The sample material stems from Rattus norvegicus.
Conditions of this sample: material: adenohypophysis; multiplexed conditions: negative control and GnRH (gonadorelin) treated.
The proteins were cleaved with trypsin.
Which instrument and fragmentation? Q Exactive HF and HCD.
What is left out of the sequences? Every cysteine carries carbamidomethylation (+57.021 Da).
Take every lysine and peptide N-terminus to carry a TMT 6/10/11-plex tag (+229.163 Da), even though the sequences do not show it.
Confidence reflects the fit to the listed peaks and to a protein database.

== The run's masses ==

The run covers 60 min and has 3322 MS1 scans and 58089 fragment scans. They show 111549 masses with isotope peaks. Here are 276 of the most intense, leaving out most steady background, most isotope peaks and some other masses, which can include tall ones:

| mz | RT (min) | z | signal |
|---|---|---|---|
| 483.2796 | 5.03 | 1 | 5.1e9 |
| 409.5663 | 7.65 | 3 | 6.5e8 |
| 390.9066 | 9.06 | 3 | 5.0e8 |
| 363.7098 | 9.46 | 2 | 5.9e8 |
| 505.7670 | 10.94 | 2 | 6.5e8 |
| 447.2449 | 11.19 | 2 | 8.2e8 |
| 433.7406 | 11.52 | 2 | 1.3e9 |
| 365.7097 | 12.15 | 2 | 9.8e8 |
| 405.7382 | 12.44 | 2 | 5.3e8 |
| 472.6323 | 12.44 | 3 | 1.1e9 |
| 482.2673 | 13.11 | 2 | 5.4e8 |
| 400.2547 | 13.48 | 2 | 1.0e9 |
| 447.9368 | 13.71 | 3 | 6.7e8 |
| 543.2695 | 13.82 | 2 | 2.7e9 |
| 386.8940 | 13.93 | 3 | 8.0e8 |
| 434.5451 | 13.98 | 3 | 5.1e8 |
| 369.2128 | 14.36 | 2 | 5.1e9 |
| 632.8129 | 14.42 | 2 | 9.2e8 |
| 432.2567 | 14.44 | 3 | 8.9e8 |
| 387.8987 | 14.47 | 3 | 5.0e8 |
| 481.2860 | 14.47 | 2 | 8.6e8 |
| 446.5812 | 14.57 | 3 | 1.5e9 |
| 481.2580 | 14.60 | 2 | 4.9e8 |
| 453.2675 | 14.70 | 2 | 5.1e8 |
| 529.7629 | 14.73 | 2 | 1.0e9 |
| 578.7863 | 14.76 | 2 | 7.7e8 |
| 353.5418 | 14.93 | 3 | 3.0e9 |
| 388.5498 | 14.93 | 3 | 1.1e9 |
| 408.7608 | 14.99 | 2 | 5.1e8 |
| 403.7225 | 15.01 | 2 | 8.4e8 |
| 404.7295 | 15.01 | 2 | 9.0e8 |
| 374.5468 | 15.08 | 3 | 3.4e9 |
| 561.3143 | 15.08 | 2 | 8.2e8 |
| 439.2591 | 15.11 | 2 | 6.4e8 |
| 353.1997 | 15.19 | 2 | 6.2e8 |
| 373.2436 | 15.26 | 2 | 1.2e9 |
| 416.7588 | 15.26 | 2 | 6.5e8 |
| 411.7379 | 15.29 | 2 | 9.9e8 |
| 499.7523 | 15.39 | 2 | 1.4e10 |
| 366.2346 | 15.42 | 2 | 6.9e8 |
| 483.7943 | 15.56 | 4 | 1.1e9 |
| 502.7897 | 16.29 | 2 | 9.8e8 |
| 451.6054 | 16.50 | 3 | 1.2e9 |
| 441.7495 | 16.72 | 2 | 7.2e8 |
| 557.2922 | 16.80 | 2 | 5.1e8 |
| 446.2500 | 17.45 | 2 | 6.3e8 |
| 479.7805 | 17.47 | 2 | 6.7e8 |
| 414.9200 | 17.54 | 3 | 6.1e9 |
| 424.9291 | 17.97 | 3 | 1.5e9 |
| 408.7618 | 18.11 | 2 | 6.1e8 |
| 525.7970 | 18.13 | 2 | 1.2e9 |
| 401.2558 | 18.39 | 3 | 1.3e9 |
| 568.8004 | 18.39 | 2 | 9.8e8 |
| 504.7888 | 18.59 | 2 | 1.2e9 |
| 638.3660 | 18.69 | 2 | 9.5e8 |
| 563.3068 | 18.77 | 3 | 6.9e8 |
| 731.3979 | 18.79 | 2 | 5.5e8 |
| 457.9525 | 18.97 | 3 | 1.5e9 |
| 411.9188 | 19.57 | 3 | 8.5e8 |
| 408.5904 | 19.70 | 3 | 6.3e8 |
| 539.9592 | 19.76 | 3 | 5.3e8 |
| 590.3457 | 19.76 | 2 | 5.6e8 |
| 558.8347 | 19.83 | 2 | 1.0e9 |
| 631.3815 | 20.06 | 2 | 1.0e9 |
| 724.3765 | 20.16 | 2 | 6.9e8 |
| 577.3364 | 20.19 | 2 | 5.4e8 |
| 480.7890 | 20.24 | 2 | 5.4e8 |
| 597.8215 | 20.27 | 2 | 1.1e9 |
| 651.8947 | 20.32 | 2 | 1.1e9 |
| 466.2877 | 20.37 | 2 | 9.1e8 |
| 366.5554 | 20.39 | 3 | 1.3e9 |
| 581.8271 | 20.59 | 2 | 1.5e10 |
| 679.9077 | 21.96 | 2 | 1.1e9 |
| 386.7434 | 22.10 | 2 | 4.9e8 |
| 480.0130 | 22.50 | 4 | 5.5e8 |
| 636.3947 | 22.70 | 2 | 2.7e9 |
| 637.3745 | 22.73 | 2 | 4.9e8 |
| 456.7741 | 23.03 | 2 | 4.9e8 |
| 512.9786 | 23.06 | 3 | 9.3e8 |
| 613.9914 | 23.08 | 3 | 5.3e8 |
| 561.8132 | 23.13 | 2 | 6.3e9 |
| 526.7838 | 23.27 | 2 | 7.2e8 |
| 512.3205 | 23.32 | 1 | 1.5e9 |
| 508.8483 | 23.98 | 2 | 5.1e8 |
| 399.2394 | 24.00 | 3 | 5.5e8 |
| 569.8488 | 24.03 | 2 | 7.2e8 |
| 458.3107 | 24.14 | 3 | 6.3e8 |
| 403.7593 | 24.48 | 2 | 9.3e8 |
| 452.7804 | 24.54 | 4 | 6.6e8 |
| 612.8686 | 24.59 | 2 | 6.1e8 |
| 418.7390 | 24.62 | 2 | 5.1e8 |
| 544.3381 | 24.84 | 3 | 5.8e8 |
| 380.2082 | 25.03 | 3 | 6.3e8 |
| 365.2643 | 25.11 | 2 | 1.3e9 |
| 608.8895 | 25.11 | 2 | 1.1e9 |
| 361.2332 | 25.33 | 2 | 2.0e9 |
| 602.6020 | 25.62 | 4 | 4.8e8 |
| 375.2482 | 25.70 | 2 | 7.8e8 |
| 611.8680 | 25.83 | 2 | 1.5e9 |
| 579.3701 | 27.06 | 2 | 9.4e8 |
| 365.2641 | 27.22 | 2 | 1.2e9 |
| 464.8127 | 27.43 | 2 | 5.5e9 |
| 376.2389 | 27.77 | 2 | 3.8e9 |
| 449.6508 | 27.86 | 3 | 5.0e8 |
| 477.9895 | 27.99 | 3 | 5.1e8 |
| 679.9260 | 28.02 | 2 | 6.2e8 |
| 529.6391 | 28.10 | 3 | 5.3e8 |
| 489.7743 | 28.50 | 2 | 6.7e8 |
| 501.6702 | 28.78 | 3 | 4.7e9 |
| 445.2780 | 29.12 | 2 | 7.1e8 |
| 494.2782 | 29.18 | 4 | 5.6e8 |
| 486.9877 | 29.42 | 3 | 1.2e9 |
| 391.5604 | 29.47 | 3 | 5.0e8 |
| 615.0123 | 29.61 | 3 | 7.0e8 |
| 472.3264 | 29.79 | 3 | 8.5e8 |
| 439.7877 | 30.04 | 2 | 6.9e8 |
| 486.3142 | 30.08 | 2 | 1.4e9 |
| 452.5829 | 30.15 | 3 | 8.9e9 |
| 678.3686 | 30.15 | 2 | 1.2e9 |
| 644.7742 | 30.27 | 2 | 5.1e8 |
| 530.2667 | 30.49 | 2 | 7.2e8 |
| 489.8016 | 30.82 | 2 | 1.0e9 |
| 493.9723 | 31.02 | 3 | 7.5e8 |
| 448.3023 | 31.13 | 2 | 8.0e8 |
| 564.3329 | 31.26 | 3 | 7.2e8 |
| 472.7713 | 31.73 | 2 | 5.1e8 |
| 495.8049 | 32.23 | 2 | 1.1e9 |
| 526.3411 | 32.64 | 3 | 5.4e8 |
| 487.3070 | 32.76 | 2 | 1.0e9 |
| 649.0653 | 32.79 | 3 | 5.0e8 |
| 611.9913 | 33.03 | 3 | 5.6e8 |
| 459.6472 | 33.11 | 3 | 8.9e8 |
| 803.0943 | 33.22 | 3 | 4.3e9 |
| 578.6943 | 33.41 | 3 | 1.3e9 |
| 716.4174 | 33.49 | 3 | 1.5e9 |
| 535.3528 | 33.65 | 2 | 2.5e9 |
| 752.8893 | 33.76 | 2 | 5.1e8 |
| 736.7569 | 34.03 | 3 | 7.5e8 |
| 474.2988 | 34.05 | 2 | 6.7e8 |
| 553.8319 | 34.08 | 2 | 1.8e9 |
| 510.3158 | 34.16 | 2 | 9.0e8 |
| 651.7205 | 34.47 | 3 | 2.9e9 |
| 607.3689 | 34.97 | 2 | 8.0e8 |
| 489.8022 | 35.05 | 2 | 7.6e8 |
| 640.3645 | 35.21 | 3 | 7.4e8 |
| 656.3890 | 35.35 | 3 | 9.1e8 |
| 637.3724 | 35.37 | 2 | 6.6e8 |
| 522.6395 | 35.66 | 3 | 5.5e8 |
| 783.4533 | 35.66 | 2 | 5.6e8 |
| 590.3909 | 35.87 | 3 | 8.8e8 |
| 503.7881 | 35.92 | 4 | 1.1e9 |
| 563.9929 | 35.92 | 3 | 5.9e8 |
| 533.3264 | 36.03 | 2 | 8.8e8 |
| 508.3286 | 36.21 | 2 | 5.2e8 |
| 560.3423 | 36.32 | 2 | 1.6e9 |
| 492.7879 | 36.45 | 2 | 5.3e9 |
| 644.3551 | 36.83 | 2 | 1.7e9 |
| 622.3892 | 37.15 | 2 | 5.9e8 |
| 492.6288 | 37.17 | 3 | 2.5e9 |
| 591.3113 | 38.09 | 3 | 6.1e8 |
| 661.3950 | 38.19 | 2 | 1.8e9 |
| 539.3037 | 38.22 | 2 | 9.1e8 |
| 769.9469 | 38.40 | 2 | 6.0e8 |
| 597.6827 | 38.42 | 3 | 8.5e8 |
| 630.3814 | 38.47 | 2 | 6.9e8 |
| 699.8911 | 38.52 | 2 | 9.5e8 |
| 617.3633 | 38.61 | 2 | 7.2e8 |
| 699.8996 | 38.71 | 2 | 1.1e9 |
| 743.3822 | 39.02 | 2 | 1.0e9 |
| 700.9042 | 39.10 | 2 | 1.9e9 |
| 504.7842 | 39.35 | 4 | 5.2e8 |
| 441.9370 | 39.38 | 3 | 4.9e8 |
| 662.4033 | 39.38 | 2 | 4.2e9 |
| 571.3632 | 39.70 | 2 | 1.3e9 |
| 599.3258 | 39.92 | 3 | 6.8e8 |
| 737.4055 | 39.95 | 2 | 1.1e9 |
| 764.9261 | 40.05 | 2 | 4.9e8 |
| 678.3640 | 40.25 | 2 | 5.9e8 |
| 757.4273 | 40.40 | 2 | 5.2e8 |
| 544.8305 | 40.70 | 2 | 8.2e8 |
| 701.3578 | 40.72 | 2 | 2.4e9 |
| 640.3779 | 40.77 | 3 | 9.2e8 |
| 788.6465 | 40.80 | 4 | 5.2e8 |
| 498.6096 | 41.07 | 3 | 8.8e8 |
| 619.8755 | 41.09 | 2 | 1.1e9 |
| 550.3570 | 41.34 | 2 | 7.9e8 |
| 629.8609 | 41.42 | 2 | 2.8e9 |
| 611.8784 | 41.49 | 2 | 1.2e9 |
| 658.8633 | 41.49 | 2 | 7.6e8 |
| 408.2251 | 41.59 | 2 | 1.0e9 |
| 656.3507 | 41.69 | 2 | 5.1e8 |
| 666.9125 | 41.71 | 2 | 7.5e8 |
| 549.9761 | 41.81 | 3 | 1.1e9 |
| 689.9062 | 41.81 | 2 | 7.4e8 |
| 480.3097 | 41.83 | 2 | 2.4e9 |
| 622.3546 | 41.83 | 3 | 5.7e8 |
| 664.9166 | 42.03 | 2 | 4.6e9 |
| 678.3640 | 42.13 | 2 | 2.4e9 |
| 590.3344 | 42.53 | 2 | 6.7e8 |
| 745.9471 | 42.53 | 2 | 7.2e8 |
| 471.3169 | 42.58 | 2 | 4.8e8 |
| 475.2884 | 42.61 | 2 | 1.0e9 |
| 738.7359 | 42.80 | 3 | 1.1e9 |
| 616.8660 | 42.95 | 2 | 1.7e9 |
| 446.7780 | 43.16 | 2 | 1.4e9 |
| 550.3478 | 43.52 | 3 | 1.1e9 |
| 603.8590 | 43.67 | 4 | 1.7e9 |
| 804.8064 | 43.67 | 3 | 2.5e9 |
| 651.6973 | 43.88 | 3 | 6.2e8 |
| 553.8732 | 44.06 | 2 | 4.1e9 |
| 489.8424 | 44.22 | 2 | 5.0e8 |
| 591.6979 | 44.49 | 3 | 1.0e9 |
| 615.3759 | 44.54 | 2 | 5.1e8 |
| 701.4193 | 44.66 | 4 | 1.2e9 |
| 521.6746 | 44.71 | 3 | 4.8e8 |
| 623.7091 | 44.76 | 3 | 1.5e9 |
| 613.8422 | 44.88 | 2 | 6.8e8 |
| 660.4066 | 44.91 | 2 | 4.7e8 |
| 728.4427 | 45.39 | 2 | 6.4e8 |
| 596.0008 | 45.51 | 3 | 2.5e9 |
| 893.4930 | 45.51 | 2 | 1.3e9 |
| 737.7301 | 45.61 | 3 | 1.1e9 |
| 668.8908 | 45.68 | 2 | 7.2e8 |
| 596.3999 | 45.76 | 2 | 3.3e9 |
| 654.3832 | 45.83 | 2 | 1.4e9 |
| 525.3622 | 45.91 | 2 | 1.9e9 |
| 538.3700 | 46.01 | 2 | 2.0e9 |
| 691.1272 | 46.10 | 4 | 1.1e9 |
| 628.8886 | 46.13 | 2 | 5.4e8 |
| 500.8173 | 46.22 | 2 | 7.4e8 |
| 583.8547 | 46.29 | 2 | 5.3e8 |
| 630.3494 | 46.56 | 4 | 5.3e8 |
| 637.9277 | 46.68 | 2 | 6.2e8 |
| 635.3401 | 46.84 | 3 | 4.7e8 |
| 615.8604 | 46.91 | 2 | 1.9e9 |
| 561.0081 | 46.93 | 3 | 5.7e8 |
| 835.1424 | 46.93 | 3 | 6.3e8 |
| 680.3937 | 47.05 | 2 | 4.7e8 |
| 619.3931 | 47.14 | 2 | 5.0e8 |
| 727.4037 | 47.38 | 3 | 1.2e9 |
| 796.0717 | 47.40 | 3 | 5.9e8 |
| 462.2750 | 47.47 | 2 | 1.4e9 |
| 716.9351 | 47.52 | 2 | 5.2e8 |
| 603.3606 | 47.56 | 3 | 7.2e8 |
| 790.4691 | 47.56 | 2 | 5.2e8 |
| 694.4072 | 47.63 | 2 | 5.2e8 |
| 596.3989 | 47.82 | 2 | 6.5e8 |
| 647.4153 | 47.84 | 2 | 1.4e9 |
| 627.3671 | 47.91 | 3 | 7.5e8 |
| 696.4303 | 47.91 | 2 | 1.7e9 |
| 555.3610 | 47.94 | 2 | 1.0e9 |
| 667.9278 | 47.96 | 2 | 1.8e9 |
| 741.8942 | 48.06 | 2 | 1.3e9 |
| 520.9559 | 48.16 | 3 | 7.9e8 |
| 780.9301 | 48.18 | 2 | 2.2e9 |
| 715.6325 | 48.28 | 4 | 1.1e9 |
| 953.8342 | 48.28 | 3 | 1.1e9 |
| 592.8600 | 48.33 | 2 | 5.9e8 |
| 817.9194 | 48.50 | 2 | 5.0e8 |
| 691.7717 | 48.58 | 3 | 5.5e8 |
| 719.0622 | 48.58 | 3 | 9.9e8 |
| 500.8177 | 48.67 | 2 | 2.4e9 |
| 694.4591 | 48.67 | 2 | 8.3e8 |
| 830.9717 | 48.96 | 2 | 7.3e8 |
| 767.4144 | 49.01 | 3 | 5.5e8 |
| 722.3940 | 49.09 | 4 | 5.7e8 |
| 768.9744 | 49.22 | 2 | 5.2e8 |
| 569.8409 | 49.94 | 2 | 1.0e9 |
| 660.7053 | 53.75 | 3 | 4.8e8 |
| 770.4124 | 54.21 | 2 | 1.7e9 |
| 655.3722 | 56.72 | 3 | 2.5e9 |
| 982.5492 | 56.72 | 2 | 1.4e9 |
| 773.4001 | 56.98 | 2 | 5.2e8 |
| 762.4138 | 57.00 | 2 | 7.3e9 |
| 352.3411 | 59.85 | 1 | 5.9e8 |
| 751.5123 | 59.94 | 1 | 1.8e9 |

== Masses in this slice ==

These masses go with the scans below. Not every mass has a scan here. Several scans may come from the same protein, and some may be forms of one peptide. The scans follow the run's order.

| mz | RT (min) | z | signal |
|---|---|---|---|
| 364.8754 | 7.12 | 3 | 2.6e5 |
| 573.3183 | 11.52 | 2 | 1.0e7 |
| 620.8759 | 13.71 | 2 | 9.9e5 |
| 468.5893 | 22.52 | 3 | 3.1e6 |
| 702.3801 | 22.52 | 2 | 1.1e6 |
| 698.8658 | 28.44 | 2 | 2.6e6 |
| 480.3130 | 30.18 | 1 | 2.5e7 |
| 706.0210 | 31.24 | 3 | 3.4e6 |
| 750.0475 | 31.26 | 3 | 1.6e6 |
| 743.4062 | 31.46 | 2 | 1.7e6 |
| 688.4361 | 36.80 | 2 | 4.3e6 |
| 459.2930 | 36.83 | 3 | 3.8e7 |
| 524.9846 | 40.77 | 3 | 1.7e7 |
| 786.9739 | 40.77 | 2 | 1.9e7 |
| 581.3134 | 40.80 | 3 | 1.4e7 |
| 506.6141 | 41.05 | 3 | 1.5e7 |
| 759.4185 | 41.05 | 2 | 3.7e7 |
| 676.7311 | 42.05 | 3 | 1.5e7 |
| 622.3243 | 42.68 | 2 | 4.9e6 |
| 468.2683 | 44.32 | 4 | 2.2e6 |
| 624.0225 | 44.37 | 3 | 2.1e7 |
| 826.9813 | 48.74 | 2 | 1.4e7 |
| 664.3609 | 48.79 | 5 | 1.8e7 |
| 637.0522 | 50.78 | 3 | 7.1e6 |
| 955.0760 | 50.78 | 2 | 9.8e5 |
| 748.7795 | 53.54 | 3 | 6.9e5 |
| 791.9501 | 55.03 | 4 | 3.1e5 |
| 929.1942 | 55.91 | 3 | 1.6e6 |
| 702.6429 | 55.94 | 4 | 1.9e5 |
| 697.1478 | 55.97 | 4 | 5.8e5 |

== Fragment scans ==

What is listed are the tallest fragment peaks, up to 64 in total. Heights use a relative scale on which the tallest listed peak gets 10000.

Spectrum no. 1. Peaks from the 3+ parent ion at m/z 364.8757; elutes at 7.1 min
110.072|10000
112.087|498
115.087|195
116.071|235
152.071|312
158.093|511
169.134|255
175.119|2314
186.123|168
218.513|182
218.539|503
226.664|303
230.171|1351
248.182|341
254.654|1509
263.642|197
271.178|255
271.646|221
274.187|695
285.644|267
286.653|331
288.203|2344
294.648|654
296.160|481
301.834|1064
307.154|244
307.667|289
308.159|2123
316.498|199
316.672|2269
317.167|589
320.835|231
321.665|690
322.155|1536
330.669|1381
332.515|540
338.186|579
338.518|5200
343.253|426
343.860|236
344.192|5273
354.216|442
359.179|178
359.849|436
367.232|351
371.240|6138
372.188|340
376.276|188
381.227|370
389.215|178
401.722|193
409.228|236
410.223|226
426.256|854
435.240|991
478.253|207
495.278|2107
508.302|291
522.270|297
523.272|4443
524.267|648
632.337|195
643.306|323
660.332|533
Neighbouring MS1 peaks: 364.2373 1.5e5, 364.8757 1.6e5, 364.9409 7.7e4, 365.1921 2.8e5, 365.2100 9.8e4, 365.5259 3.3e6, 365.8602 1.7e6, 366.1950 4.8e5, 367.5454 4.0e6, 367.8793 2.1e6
Marked peaks:
110.072	imm. H
112.087	imm. R-NH3
158.093	y1-NH3
175.119	y1
230.171	cleaved tag
263.642	y4(2+)
274.187	y2
307.154	y5(2+)
343.253	b1
372.188	y3-NH3
389.215	y3
410.223	b5(2+)
Leading candidate: LHSHDVR (firm, 99%)
Protein: Stromal cell derived factor 2 (Sdf2, D4A4H5)

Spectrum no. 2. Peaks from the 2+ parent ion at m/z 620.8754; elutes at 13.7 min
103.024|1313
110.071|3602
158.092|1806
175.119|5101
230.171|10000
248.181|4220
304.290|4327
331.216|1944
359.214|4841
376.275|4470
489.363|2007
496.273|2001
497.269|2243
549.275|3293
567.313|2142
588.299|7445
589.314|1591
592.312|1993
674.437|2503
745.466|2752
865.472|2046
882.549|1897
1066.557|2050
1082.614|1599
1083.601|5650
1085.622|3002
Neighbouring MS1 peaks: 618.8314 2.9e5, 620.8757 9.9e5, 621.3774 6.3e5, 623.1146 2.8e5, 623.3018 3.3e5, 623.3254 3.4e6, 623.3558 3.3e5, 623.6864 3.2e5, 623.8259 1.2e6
Marked peaks:
110.071	imm. H
230.171	cleaved tag
331.216	a1
359.214	b1
376.275	y1
489.363	y2
496.273	b2
567.313	b3
674.437	y4
745.466	y5
865.472	b6
882.549	y6
Leading candidate: EHANALK (firm, 99%)
Protein: Farnesyl pyrophosphate synthase (Fdps, Q7TPK0)

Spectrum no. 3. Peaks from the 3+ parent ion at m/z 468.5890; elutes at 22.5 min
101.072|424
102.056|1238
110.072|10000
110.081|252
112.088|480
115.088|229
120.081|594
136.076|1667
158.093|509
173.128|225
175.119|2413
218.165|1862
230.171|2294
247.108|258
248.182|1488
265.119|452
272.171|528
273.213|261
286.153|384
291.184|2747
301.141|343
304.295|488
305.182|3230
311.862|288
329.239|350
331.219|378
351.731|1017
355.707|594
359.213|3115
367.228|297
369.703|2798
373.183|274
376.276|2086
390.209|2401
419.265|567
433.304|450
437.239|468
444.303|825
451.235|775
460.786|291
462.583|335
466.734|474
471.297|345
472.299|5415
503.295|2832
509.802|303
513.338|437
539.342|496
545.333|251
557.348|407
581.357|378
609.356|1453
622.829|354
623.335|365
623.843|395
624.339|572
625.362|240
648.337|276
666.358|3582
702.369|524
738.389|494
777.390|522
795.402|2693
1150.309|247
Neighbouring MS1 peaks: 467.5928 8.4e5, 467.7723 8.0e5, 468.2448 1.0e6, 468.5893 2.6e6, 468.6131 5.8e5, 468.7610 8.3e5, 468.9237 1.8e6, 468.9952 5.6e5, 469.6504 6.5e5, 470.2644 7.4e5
Marked peaks:
101.072	imm. Q
102.056	imm. E
110.072	imm. H
112.088	imm. R-NH3
136.076	imm. Y
158.093	y1-NH3
175.119	y1
230.171	cleaved tag
286.153	y2-NH3
305.182	b3(2+)
331.219	a1
359.213	b1
369.703	b4(2+)
373.183	y3-NH3
390.209	y3
444.303	a2
451.235	b5(2+)
462.583	prec-H2O(3+)
466.734	y7(2+)
472.299	b2
503.295	y4
581.357	a3
609.356	b3
666.358	y5
777.390	y6-H2O
795.402	y6
Leading candidate: EIHEYLSQR (firm, 99%)
Protein: ubiquitinyl hydrolase 1 (Usp32, A0ABK0LXJ2)

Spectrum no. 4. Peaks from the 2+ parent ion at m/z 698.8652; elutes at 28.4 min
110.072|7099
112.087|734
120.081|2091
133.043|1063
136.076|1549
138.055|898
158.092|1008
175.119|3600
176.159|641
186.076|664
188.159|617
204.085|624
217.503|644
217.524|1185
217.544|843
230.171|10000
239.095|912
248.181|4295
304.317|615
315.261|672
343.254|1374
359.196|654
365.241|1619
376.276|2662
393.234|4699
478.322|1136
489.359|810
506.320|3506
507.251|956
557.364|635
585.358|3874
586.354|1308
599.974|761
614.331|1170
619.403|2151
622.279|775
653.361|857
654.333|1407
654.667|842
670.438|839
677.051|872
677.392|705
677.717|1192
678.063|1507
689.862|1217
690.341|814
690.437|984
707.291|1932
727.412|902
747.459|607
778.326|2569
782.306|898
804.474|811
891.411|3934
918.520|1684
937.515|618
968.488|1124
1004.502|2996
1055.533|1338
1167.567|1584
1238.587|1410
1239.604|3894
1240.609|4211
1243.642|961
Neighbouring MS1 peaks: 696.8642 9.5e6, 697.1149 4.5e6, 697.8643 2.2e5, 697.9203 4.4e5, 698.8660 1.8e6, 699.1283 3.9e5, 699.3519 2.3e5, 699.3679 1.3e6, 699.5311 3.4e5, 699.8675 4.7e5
Marked peaks:
112.087	imm. R-NH3
133.043	imm. C(cam)
136.076	imm. Y
158.092	y1-NH3
175.119	y1
230.171	cleaved tag
365.241	a1
393.234	b1
478.322	a2
506.320	b2
619.403	b3
689.862	prec-H2O(2+)
690.341	prec-NH3(2+)
690.437	b4
707.291	y7
747.459	b5
778.326	y8
804.474	b6
891.411	y9
918.520	b7
1004.502	y10
Leading candidate: YILAGGNCSGR (firm, 99%)
Protein: WD repeat-containing protein 76 (Wdr76, A0ABK0L1C9)

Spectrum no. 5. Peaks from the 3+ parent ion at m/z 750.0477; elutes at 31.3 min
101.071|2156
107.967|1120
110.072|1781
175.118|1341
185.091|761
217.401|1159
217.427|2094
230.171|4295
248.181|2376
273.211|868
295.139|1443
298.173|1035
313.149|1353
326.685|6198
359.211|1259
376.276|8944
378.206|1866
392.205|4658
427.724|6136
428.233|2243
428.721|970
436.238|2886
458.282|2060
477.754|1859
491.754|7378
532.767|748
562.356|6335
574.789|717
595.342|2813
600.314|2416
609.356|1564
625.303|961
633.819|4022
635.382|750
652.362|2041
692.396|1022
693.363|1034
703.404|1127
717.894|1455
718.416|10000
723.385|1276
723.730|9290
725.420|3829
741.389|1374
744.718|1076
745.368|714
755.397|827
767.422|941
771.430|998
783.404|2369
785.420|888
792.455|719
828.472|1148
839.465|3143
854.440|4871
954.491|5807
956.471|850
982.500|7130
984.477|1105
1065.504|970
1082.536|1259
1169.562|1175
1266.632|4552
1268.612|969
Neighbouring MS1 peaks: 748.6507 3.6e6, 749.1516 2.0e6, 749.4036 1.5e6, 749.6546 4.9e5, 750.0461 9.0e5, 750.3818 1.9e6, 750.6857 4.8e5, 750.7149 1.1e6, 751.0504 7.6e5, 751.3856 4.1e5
Marked peaks:
101.071	imm. Q
110.072	imm. H
185.091	internal PS
230.171	cleaved tag
295.139	internal QPS-H2O
298.173	b3(2+)
313.149	internal QPS
326.685	b4(2+)
359.211	b1
376.276	y1
392.205	b5(2+)
427.724	b6(2+)
458.282	b2
491.754	b7(2+)
562.356	y2
574.789	b9-H2O(2+)
595.342	b3
625.303	y8-NH3(2+)
633.819	y8(2+)
652.362	b4
725.420	y3
783.404	b5
839.465	y4
854.440	b6
954.491	y5
982.500	b7
1266.632	y8
Leading candidate: EVHGMAQPSQN(+0.98)NYWK (good, 90%); EVHGMAQPSQNN(+0.98)YWK (speculative, 5%)
Protein: Stromal cell derived factor 2 (Sdf2, D4A4H5)

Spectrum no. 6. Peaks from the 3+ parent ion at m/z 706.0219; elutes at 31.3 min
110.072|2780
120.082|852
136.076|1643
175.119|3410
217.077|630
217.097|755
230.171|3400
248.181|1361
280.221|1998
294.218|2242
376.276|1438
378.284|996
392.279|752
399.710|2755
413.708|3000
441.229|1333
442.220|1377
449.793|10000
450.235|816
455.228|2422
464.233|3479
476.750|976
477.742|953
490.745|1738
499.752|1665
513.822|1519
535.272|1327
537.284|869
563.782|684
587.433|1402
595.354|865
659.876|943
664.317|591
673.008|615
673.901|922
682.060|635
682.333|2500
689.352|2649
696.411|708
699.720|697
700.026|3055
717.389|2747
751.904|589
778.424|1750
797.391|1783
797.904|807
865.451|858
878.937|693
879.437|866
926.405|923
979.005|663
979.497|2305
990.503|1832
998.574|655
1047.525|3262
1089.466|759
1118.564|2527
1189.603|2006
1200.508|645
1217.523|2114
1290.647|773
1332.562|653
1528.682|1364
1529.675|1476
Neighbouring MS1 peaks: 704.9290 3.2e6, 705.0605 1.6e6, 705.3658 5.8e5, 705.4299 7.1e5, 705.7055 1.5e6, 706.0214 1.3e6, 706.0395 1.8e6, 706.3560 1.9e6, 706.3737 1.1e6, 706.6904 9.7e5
Marked peaks:
110.072	imm. H
120.082	imm. F
175.119	y1
230.171	cleaved tag
413.708	b5(2+)
455.228	b6-H2O(2+)
464.233	b6(2+)
490.745	b7-H2O(2+)
499.752	b7(2+)
535.272	b8(2+)
537.284	y4
563.782	b9(2+)
689.352	b4
700.026	prec-H2O(3+)
778.424	y6
990.503	y8
1047.525	y9
1118.564	y10
1189.603	y11
1290.647	y12
Leading candidate: ALCDHTAAGPDQLSFQR (firm, 99%)
Protein: Farnesyl pyrophosphate synthase (Fdps, Q7TPK0)
Probable second peptide in the scan: KPVDQYEDCYLAR (3+, m/z 705.71): y5 682.333, y7 926.405, y8 1089.466, y9 1217.523, y10 1332.562, y12 1528.682

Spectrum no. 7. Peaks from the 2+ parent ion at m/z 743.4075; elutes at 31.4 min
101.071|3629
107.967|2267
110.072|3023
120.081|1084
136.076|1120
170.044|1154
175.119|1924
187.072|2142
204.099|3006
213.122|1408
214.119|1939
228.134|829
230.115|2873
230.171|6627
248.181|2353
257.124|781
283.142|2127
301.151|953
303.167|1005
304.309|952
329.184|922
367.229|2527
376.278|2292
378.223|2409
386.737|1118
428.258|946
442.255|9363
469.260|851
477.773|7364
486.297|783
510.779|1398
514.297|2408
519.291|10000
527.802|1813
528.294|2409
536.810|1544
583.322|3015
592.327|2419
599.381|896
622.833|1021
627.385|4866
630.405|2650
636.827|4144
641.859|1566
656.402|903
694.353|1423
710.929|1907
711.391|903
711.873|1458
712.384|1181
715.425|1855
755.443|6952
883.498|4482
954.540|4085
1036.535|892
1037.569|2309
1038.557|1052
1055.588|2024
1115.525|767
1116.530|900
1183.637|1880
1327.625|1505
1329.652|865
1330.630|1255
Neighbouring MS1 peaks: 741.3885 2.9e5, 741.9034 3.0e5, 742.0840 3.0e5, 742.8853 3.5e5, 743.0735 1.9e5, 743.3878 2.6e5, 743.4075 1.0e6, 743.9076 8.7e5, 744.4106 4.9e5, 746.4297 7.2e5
Marked peaks:
101.071	imm. Q
110.072	imm. H
120.081	imm. F
187.072	y2-NH3
204.099	y2
214.119	internal VN
228.134	internal QV
230.115	internal TQ
230.171	cleaved tag
257.124	internal QQ
283.142	internal QAT-H2O
301.151	internal QAT
303.167	y3
329.184	internal TQV
367.229	b1
442.255	b5(2+)
469.260	b6-NH3(2+)
477.773	b6(2+)
486.297	a2
514.297	b2
519.291	b7-H2O(2+)
528.294	b7(2+)
583.322	b8-H2O(2+)
592.327	b8(2+)
599.381	a3
627.385	b3
641.859	b9(2+)
755.443	b4
883.498	b5
954.540	b6
1037.569	b7-H2O
1038.557	b7-NH3
1055.588	b7
1183.637	b8
Leading candidate: HFLQQATQVNA (firm, 99%)
Protein: Nuclear pore glycoprotein p62 (Nup62, P17955)

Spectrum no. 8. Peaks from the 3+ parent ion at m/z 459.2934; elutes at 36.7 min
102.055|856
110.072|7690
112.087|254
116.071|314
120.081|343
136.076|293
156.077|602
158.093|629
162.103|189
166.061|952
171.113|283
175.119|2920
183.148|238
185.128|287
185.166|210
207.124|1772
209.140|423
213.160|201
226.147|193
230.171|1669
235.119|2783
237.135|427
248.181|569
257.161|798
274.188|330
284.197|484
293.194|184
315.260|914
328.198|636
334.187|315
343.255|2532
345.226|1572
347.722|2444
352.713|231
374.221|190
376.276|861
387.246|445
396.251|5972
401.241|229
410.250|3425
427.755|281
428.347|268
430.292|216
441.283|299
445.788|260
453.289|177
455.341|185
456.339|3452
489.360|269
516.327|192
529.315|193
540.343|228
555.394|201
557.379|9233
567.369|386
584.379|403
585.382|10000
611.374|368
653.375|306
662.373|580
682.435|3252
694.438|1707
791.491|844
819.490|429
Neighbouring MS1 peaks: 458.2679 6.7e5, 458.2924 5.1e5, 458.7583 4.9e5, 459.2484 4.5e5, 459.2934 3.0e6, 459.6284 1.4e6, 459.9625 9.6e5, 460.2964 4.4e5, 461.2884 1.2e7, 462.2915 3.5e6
Marked peaks:
102.055	imm. E
110.072	imm. H
112.087	imm. R-NH3
158.093	y1-NH3
171.113	internal AV
175.119	y1
185.128	internal IA
185.166	internal VI-CO
207.124	internal PH-CO
209.140	internal HV-CO
213.160	internal VI
230.171	cleaved tag
235.119	internal PH
237.135	internal HV
257.161	y2-NH3
274.188	y2
284.197	internal VIA
315.260	a1
328.198	y3-NH3
334.187	internal PHV
343.255	b1
345.226	y3
347.722	y6(2+)
396.251	y7(2+)
401.241	b5-H2O(2+)
410.250	b5(2+)
428.347	a2
441.283	y4-NH3
453.289	prec-H2O(3+)
456.339	b2
516.327	b7(2+)
557.379	y5
567.369	b3-H2O
585.382	b3
682.435	b4
694.438	y6
791.491	y7
819.490	b5
Leading candidate: ILEPHVIAVR (firm, 99%)
Protein: Vacuolar protein sorting 13 homolog A (Vps13a, A0A8I6A4A2)

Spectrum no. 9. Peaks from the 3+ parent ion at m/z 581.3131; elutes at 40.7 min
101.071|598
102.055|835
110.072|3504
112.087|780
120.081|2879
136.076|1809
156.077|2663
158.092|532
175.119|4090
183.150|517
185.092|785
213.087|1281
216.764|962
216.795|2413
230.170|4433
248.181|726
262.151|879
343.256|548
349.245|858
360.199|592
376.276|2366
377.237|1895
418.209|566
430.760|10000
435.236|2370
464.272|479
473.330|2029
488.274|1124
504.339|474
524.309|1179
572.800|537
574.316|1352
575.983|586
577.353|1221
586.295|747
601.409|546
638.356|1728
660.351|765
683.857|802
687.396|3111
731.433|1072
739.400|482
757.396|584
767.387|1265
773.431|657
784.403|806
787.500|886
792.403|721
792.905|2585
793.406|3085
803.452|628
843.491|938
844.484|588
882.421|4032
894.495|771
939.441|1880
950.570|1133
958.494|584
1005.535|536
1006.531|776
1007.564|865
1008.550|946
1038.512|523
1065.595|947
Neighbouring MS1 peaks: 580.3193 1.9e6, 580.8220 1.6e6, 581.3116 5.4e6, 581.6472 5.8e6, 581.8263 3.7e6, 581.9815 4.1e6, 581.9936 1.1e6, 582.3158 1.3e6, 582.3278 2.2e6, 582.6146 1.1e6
Marked peaks:
102.055	imm. E
112.087	imm. R-NH3
120.081	imm. F
136.076	imm. Y
158.092	y1-NH3
175.119	y1
230.170	cleaved tag
349.245	a1
377.237	b1
418.209	y3-NH3
430.760	y7(2+)
435.236	y3
488.274	y8(2+)
524.309	b2
574.316	y4-NH3
638.356	b3
687.396	y5-NH3
739.400	a4
767.387	b4
784.403	b11(2+)
843.491	y7-NH3
882.421	b5
939.441	b6
1038.512	b7
Leading candidate: FFNEDGVIRPYR (firm, 99%)
Protein: Vacuolar protein sorting 13 homolog A (Vps13a, A0A8I6A4A2)

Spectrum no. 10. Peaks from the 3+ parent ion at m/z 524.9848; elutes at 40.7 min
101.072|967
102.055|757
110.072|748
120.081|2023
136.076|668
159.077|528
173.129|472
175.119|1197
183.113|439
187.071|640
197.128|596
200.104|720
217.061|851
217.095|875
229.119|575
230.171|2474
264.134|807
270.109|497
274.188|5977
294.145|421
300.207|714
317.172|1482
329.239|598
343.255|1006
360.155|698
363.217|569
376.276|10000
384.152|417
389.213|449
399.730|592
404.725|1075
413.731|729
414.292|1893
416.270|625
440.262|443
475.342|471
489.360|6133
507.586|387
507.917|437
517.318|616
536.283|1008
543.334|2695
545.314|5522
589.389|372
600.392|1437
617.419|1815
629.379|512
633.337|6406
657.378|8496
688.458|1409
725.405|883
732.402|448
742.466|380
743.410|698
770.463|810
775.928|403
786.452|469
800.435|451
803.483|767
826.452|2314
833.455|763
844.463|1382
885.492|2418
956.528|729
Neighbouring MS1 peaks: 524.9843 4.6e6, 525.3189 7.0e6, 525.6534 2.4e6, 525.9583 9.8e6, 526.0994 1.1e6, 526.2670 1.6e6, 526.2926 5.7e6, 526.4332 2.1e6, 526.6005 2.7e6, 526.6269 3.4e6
Marked peaks:
101.072	imm. Q
102.055	imm. E
159.077	internal DA-CO
187.071	internal DA
200.104	internal AQ
229.119	internal ID
230.171	cleaved tag
343.255	b1
376.276	y1
414.292	b2
489.360	y2
543.334	b3
600.392	y3-NH3
617.419	y3
629.379	a4
657.378	b4
688.458	y4
742.466	a5
770.463	b5
786.452	y5-NH3
803.483	y5
885.492	b6
956.528	b7
Leading candidate: LAENIDAQLK (firm, 99%)
Protein: Nuclear pore glycoprotein p62 (Nup62, P17955)

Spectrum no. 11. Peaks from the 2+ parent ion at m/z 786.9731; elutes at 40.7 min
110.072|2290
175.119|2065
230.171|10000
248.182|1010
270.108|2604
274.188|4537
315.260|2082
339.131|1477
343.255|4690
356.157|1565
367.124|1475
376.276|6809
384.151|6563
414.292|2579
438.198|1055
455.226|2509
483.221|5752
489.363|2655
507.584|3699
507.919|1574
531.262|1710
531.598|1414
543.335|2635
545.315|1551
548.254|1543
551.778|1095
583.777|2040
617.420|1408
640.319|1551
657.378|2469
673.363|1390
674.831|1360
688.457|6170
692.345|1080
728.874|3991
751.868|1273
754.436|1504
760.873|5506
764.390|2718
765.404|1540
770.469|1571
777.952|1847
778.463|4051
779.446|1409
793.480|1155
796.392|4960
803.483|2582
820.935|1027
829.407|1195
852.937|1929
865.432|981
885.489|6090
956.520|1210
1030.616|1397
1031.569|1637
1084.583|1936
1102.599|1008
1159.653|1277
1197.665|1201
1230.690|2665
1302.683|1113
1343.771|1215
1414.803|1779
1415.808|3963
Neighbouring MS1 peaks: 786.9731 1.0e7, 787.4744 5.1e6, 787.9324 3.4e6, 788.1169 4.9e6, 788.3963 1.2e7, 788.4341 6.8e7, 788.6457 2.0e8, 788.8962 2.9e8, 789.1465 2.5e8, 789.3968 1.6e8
Same neutral mass as scan 10, in a different charge state and at about the same time. The peaks in common include scan 10's b5, b6, b7, y1, y2, y3, y4 and y5.
Marked peaks:
230.171	cleaved tag
315.260	a1
343.255	b1
376.276	y1
414.292	b2
489.363	y2
543.335	b3
617.420	y3
657.378	b4
688.457	y4
770.469	b5
778.463	prec-NH3(2+)
803.483	y5
885.489	b6
956.520	b7
1030.616	y7
1084.583	b8
1159.653	y8
1197.665	b9
1230.690	y9
Leading candidate: LAENIDAQLK (firm, 99%)
Protein: Nuclear pore glycoprotein p62 (Nup62, P17955)

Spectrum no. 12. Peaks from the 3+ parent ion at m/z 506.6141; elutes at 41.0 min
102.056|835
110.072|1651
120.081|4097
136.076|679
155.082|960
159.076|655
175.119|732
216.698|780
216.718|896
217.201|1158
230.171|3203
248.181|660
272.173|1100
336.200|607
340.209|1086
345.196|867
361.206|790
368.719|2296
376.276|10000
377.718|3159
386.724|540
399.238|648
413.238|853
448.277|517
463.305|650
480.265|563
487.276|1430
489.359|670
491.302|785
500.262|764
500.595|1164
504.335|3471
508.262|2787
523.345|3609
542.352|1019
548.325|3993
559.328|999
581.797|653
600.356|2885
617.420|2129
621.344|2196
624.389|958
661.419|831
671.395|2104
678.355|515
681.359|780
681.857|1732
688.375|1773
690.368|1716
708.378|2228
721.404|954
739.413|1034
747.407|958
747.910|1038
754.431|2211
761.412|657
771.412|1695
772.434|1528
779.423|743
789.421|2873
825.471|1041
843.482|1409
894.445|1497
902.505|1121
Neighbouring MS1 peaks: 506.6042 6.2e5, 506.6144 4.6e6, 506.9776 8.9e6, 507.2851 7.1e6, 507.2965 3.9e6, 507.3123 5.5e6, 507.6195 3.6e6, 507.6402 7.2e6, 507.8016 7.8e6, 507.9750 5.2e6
Marked peaks:
120.081	imm. F
136.076	imm. Y
230.171	cleaved tag
345.196	b1
361.206	y4-H2O(2+)
376.276	y1
480.265	a2
508.262	b2
523.345	y2
621.344	b3
624.389	y3
690.368	b4-H2O
708.378	b4
721.404	y4-H2O
739.413	y4
761.412	b5-H2O
779.423	b5
894.445	b6
Leading candidate: DYLSADTFK (firm, 99%)
Protein: Endoplasmic reticulum aminopeptidase 1 (Erap1, Q9JJ22)
Probable second peptide in the scan: SLEETIIQK (3+, m/z 506.98): y2 504.335, b3 559.328, y3 617.420, b4 688.375, b5 789.421, b6 902.505

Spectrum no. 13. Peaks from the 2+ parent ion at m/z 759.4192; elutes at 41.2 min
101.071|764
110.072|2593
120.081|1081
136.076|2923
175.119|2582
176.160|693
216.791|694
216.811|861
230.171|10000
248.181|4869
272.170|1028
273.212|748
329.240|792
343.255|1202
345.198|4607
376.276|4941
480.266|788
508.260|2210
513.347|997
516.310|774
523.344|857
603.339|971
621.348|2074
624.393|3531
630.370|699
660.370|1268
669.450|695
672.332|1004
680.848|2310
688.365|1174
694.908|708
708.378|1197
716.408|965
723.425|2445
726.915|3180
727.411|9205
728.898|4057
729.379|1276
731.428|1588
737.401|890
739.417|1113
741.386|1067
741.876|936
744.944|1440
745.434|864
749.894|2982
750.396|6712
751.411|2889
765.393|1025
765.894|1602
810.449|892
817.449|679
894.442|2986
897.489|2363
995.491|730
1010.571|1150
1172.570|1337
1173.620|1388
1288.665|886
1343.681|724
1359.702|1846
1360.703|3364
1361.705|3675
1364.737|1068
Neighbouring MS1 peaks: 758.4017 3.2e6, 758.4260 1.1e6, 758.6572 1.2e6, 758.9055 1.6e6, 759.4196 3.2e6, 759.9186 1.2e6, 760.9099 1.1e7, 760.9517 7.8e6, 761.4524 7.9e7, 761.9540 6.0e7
The same neutral mass as scan 12, in a different charge state and at about the same time. Recurring here: scan 12's b2, b3, b4, b6, y1, y2, y3 and y4.
Marked peaks:
120.081	imm. F
136.076	imm. Y
230.171	cleaved tag
345.198	b1
376.276	y1
480.266	a2
508.260	b2
523.344	y2
603.339	b3-H2O
621.348	b3
624.393	y3
708.378	b4
739.417	y4
810.449	y5
894.442	b6
897.489	y6
995.491	b7
1010.571	y7
Leading candidate: DYLSADTFK (firm, 99%)
Protein: Endoplasmic reticulum aminopeptidase 1 (Erap1, Q9JJ22)

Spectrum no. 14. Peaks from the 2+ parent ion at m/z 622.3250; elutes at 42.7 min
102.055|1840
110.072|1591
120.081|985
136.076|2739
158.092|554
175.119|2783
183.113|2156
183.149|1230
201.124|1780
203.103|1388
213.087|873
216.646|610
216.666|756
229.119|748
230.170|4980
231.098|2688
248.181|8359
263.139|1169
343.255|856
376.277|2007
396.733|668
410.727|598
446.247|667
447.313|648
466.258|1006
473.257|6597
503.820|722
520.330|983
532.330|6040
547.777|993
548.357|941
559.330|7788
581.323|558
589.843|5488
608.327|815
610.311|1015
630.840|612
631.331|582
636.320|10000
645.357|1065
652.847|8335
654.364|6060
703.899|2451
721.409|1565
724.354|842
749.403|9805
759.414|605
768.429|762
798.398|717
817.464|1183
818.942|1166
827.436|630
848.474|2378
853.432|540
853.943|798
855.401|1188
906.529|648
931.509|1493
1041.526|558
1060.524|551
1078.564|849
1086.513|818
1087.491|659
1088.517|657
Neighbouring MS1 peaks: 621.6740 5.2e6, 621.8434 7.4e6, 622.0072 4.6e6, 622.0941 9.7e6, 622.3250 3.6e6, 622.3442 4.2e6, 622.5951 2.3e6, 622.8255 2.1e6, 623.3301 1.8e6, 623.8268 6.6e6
Marked peaks:
120.081	imm. F
158.092	y1-NH3
175.119	y1
230.170	cleaved tag
446.247	b2
724.354	b4
798.398	y6
855.401	b5
Leading candidate: TDMFMITR (good, 90%)
Protein: Vacuolar protein sorting 13 homolog A (Vps13a, A0A8I6A4A2)

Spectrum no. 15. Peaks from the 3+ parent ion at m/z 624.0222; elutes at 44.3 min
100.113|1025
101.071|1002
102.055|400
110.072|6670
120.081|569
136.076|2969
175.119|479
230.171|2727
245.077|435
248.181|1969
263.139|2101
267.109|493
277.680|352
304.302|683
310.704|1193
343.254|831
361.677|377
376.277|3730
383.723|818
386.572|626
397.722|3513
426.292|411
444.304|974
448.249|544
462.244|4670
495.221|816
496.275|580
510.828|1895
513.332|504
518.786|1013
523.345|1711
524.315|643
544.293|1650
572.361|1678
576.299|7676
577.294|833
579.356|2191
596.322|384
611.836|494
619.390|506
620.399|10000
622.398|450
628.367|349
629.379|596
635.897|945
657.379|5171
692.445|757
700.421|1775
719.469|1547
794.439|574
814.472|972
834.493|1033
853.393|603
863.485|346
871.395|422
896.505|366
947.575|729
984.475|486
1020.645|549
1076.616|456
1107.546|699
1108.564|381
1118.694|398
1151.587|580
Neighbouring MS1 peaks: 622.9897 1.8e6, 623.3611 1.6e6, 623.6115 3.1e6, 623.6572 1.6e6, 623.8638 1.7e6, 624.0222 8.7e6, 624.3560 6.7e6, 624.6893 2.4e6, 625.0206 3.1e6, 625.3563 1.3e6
Marked peaks:
102.055	imm. E
110.072	imm. H
120.081	imm. F
230.171	cleaved tag
267.109	internal HE
310.704	y3(2+)
376.277	y1
397.722	b5(2+)
462.244	b6(2+)
495.221	internal HELD
518.786	b7(2+)
523.345	y2
544.293	b3
576.299	b8(2+)
620.399	y3
629.379	a4
657.379	b4
719.469	y4
794.439	b5
834.493	y5
947.575	y6
1076.616	y7
1151.587	b8
Leading candidate: ENALHELDVPFK (firm, 99%)
Protein: Vacuolar protein sorting 13 homolog A (Vps13a, A0A8I6A4A2)

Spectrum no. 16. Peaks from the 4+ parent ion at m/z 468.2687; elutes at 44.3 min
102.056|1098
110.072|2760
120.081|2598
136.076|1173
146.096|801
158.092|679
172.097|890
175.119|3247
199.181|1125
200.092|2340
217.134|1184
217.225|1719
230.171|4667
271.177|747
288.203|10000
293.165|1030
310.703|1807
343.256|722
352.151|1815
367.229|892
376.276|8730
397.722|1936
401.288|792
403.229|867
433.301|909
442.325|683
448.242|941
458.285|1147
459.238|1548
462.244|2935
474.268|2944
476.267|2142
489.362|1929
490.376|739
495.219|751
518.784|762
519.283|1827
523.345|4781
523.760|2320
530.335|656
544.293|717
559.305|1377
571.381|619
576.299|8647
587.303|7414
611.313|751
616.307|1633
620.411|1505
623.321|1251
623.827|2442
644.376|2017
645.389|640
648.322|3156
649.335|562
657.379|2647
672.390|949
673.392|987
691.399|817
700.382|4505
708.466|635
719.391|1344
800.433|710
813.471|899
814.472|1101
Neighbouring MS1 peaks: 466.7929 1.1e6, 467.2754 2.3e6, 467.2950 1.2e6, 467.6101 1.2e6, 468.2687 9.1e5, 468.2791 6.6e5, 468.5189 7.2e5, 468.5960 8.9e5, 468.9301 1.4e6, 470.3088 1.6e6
Same neutral mass as scan 15, at another charge and at about the same time. Recurring here: that scan's b4, b5(2+), b6(2+), b7(2+), b8(2+), y1, y2 and y3(2+).
Marked peaks:
102.056	imm. E
110.072	imm. H
120.081	imm. F
230.171	cleaved tag
310.703	y3(2+)
376.276	y1
397.722	b5(2+)
462.244	b6(2+)
495.219	internal HELD
518.784	b7(2+)
523.345	y2
544.293	b3
576.299	b8(2+)
657.379	b4
Leading candidate: ENALHELDVPFK (firm, 99%)
Protein: Vacuolar protein sorting 13 homolog A (Vps13a, A0A8I6A4A2)
Probable second peptide in the scan: MSAEINEIIR (3+, m/z 468.93): y1 175.119, y2 288.203, y3 401.288, b2 448.242, b3 519.283, y5 644.376, b4 648.322

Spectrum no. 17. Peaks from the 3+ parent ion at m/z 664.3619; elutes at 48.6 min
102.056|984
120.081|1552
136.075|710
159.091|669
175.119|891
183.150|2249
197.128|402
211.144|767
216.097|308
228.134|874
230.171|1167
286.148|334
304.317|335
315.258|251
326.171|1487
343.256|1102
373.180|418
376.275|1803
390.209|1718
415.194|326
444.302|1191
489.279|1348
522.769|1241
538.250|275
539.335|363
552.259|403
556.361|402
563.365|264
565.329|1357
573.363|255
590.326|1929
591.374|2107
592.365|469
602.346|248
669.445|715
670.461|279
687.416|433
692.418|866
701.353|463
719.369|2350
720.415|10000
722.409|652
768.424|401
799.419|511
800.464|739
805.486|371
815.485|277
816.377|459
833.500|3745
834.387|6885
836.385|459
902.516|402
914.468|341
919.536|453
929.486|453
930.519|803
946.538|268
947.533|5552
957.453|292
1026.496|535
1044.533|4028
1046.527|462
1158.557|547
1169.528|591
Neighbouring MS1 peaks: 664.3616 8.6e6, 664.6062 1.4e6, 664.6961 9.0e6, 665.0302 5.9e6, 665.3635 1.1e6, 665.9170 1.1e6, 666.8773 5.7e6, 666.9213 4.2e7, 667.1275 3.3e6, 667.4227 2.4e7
Marked peaks:
102.056	imm. E
120.081	imm. F
175.119	y1
183.150	internal PL-CO
211.144	internal PL
216.097	internal SQ
228.134	internal IN
230.171	cleaved tag
286.148	y2-NH3
315.258	a1
326.171	internal PLD
343.256	b1
373.180	y3-NH3
390.209	y3
444.302	b2
489.279	y4
522.769	y9(2+)
573.363	b3-H2O
590.326	y5
591.374	b3
692.418	a4
701.353	y6-H2O
719.369	y6
720.415	b4
815.485	b5-H2O
816.377	y7-H2O
833.500	b5
834.387	y7
930.519	b6-NH3
947.533	b6
1044.533	y9
Leading candidate: ITFEINPLDETVSQR (firm, 99%)
Protein: Vacuolar protein sorting 13 homolog A (Vps13a, A0A8I6A4A2)

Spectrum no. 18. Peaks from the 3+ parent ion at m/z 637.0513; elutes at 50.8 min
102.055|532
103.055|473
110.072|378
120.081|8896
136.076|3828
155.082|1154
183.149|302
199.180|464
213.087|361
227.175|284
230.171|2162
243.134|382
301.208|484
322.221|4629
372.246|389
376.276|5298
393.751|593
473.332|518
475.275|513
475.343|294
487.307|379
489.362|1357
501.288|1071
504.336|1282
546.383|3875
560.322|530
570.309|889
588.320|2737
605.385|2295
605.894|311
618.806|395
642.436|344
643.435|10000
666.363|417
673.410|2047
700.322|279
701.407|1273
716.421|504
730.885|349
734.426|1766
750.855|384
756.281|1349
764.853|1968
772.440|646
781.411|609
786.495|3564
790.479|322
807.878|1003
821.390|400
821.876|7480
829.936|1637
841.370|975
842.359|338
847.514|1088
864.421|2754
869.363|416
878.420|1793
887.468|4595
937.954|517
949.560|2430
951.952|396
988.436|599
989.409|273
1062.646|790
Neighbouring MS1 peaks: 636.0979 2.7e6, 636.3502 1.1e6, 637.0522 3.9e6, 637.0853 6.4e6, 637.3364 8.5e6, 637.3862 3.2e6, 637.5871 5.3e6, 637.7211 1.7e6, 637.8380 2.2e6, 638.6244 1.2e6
Marked peaks:
102.055	imm. E
136.076	imm. Y
230.171	cleaved tag
376.276	y1
487.307	y2-NH3
504.336	y2
560.322	b4
605.385	y3
673.410	b5
716.421	y4-H2O
734.426	y4
786.495	b6
847.514	y5
949.560	b7
1062.646	b8
Leading candidate: TATGLLYIIETQK (firm, 99%)
Protein: Vacuolar protein sorting 13 homolog A (Vps13a, A0A8I6A4A2)

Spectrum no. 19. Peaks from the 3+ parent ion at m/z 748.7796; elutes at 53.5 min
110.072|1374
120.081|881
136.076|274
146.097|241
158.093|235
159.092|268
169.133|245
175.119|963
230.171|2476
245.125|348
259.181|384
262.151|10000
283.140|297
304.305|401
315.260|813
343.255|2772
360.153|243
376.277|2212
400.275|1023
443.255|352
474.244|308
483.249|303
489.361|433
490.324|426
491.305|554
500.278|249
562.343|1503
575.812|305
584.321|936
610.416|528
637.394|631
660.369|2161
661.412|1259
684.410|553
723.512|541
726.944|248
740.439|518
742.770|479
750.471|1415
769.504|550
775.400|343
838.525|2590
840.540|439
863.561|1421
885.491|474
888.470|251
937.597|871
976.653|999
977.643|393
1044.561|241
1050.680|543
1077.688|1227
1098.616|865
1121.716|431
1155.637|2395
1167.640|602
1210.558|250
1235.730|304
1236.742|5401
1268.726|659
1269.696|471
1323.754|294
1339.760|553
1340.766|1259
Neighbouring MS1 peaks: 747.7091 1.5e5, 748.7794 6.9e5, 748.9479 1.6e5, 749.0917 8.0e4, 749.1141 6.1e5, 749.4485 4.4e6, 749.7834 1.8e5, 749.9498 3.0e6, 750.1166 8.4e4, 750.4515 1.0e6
Marked peaks:
110.072	imm. H
120.081	imm. F
230.171	cleaved tag
283.140	internal PAN
315.260	a1
343.255	b1
376.277	y1
443.255	y6(2+)
490.324	b2
491.305	y2
500.278	y7(2+)
562.343	y3
575.812	y9-NH3(2+)
584.321	y9(2+)
637.394	b3
661.412	y4
740.439	b11-NH3(2+)
742.770	prec-H2O(3+)
750.471	b4
863.561	b5
885.491	y6
976.653	b6
1077.688	b7
1167.640	y9
Leading candidate: LFFILLTPANHSVADK (firm, 99%)
Protein: Vacuolar protein sorting 13 homolog A (Vps13a, A0A8I6A4A2)
Probable second peptide in the scan: LGPLLDVLADSR (2+, m/z 749.45): y1 175.119, y2 262.151, b2 400.275, b4 610.416, y6 660.369, y7 775.400, b6 838.525, b7 937.597, b8 1050.680, y10 1098.616, b9 1121.716, y11 1155.637, b10 1236.742

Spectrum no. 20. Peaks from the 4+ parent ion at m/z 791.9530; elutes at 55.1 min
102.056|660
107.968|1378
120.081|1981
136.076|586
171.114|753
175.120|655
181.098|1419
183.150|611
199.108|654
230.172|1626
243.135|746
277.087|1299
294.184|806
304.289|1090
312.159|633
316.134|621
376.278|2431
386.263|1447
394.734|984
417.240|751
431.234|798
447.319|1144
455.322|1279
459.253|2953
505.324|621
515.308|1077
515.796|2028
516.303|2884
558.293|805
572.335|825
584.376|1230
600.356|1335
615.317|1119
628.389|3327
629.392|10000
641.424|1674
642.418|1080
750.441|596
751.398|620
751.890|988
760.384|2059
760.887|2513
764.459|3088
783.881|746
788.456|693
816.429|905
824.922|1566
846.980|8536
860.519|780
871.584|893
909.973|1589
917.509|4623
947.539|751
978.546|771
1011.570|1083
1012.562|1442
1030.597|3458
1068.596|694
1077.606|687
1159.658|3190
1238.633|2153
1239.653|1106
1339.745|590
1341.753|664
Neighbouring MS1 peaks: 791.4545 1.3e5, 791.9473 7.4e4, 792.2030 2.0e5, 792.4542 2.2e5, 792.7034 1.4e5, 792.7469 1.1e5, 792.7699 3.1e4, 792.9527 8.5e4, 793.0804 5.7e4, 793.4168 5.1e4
Marked peaks:
102.056	imm. E
175.120	y1
230.172	cleaved tag
600.356	y6
641.424	b4
788.456	b5
816.429	y8
846.980	y14(2+)
917.509	b6
1011.570	y17(2+)
1012.562	y10
1030.597	b7
1068.596	b15-NH3(2+)
1238.633	y12
1341.753	b10-H2O
Leading candidate: LQGIM(+15.99)ELLESIPKPEPVTDVSAPAR (good, 90%)
Protein: Vacuolar protein sorting 13 homolog A (Vps13a, A0A8I6A4A2)

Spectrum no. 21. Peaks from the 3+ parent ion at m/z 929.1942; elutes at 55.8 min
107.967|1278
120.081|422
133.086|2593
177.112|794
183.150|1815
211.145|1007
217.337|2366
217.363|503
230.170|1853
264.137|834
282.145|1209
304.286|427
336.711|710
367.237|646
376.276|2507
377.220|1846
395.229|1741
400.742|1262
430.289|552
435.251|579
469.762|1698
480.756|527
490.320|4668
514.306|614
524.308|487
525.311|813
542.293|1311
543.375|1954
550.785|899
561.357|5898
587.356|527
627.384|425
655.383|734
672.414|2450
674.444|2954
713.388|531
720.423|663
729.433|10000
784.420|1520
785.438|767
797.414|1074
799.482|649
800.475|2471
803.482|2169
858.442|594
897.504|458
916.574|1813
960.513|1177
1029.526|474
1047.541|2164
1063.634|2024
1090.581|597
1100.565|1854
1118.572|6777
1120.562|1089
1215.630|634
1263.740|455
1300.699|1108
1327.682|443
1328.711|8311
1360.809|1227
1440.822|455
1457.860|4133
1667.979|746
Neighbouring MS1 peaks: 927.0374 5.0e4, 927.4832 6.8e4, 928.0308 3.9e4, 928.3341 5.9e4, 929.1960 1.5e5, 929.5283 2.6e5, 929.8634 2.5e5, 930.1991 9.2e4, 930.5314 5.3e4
Marked peaks:
120.081	imm. F
183.150	internal PL-CO
211.145	internal PL
230.170	cleaved tag
264.137	internal PPS-H2O
282.145	internal PPS
376.276	y1
395.229	internal LPPS
430.289	b2
490.320	y2
543.375	b3
561.357	y3
655.383	internal PPSIFL
672.414	b4
674.444	y4
720.423	y11-H2O(2+)
729.433	y11(2+)
800.475	b5
803.482	y5
916.574	y6
960.513	b6
1029.526	b7-H2O
1047.541	b7
1063.634	y7
1090.581	a8
1100.565	b8-H2O
1118.572	b8
1215.630	b9
1263.740	y9
1328.711	b10
1360.809	y10
1440.822	y11-NH3
1457.860	y11
1667.979	y13
Leading candidate: SLIEQCSAPLPPSIFLELANK (firm, 99%)
Protein: Farnesyl pyrophosphate synthase (Fdps, Q7TPK0)

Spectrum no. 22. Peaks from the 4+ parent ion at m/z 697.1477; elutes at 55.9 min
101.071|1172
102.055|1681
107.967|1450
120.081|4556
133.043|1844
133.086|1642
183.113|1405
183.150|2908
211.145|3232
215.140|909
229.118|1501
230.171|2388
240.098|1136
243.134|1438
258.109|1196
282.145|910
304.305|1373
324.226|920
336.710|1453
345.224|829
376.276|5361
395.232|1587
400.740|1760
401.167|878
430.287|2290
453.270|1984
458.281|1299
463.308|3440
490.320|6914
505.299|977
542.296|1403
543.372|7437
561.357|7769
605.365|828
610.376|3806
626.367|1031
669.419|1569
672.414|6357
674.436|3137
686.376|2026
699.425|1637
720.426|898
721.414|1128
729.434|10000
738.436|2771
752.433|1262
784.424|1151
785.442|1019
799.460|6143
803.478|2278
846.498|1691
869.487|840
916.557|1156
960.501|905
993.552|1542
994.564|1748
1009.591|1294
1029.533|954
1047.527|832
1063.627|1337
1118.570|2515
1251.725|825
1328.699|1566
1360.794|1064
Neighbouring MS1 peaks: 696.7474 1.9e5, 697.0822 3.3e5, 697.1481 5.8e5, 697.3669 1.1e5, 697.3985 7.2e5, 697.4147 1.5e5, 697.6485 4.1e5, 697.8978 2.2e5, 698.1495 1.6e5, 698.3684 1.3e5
The same neutral mass as scan 21, at another charge and at about the same time. Recurring here: that scan's y2, y3, y4, y5, y6, y7, y10 and y11(2+).
Marked peaks:
101.071	imm. Q
102.055	imm. E
120.081	imm. F
133.043	imm. C(cam)
183.150	internal PL-CO
211.145	internal PL
215.140	internal IE-CO
230.171	cleaved tag
240.098	internal EQ-H2O
243.134	internal IE
258.109	internal EQ
282.145	internal PPS
376.276	y1
430.287	b2
490.320	y2
542.296	internal PPSIF
543.372	b3
561.357	y3
605.365	internal PLPPSI
672.414	b4
674.436	y4
720.426	y11-H2O(2+)
729.434	y11(2+)
803.478	y5
916.557	y6
960.501	b6
993.552	y16(2+)
1029.533	b7-H2O
1047.527	b7
1063.627	y7
1118.570	b8
1328.699	b10
1360.794	y10
Leading candidate: SLIEQCSAPLPPSIFLELANK (firm, 99%)
Protein: Farnesyl pyrophosphate synthase (Fdps, Q7TPK0)

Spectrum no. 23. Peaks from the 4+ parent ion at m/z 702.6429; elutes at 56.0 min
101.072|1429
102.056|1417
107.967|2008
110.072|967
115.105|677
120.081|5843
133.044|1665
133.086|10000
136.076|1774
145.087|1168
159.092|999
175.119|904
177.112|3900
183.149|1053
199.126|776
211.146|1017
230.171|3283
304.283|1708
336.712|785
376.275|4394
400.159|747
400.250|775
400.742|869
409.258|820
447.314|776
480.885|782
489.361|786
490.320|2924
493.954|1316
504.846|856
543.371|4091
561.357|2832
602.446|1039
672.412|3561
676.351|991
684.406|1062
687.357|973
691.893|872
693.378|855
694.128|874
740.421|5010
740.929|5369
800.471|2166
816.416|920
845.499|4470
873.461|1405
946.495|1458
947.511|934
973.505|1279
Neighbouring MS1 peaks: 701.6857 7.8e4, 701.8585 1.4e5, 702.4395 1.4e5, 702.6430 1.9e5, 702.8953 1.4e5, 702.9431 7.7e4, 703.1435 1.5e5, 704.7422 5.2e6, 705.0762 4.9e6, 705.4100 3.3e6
Marked peaks:
101.072	imm. Q
102.056	imm. E
120.081	imm. F
133.044	imm. C(cam)
230.171	cleaved tag
376.275	y1
490.320	y2
543.371	b3
561.357	y3
672.412	b4
691.893	y10(2+)
740.421	y11(2+)
740.929	y11(2+) iso1
800.471	b5
845.499	y13(2+)
Leading candidate: SLIEQCSAPLPPSIFLELANK, carrying a sodium ion in place of a proton (+21.982 Da) at an undetermined site (tentative, 40%); anything else (tentative, 60%)
Protein: Farnesyl pyrophosphate synthase (Fdps, Q7TPK0), if the peptide is right

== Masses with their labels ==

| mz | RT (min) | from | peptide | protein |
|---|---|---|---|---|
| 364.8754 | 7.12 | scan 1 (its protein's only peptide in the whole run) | LHSHDVR | Sdf2 (rests on one peptide) |
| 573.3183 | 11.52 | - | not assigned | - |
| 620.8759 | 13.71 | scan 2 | EHANALK | Fdps |
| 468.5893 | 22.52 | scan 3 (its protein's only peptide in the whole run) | EIHEYLSQR | Usp32 (rests on one peptide) |
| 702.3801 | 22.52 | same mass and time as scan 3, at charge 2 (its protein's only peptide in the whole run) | EIHEYLSQR | Usp32 (rests on one peptide) |
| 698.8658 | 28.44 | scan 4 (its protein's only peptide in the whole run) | YILAGGNCSGR | Wdr76 (rests on one peptide) |
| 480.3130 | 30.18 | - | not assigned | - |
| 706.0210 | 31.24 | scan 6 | ALCDHTAAGPDQLSFQR | Fdps |
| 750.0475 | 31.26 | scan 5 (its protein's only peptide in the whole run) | EVHGMAQPSQN(+0.98)NYWK (site uncertain) | Sdf2 (rests on one peptide) |
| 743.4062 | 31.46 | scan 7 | HFLQQATQVNA | Nup62 |
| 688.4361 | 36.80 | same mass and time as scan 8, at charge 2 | ILEPHVIAVR | Vps13a |
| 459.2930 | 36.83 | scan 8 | ILEPHVIAVR | Vps13a |
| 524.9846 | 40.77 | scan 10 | LAENIDAQLK | Nup62 |
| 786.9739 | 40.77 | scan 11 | LAENIDAQLK | Nup62 |
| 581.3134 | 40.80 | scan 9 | FFNEDGVIRPYR | Vps13a |
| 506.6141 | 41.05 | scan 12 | DYLSADTFK | Erap1 |
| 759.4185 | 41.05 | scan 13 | DYLSADTFK | Erap1 |
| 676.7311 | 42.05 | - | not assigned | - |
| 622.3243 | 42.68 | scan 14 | TDMFMITR | Vps13a |
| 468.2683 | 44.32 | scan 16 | ENALHELDVPFK | Vps13a |
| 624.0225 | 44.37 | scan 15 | ENALHELDVPFK | Vps13a |
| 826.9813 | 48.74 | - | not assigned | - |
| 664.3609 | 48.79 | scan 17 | ITFEINPLDETVSQR | Vps13a |
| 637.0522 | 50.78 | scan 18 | TATGLLYIIETQK | Vps13a |
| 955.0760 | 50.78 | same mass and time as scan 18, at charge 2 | TATGLLYIIETQK | Vps13a |
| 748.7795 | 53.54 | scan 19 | LFFILLTPANHSVADK | Vps13a |
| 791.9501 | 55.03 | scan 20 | LQGIM(+15.99)ELLESIPKPEPVTDVSAPAR | Vps13a |
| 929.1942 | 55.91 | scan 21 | SLIEQCSAPLPPSIFLELANK | Fdps |
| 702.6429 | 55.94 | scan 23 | SLIEQCSAPLPPSIFLELANK with a sodium ion in place of a proton (+21.982 Da); the site is not settled (only a guess) | Fdps, if the peptide is right |
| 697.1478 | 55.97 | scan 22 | SLIEQCSAPLPPSIFLELANK | Fdps |

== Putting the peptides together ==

- Scans 1 and 5: 2 peptides of Stromal cell derived factor 2 (Sdf2, D4A4H5). These scans cover residues 49-55 and 183-197 of its 219 residues.
- Scans 2, 6, 21 and 22: 3 peptides of Farnesyl pyrophosphate synthase (Fdps, Q7TPK0). These scans cover residues 291-297, 349-369 and 815-831 of its 879 residues. Scan 23 may belong here too.
- Scans 7, 10 and 11: 2 peptides of Nuclear pore glycoprotein p62 (Nup62, P17955). These scans cover residues 353-363 and 439-448 of its 525 residues.
- Scans 8, 9, 14, 15, 16, 17, 18, 19 and 20: 8 peptides of Vacuolar protein sorting 13 homolog A (Vps13a, A0A8I6A4A2). These scans cover residues 45-56, 565-579, 629-641, 780-804, 1931-1946, 2607-2616, 3034-3045 and 3077-3084 of its 3167 residues.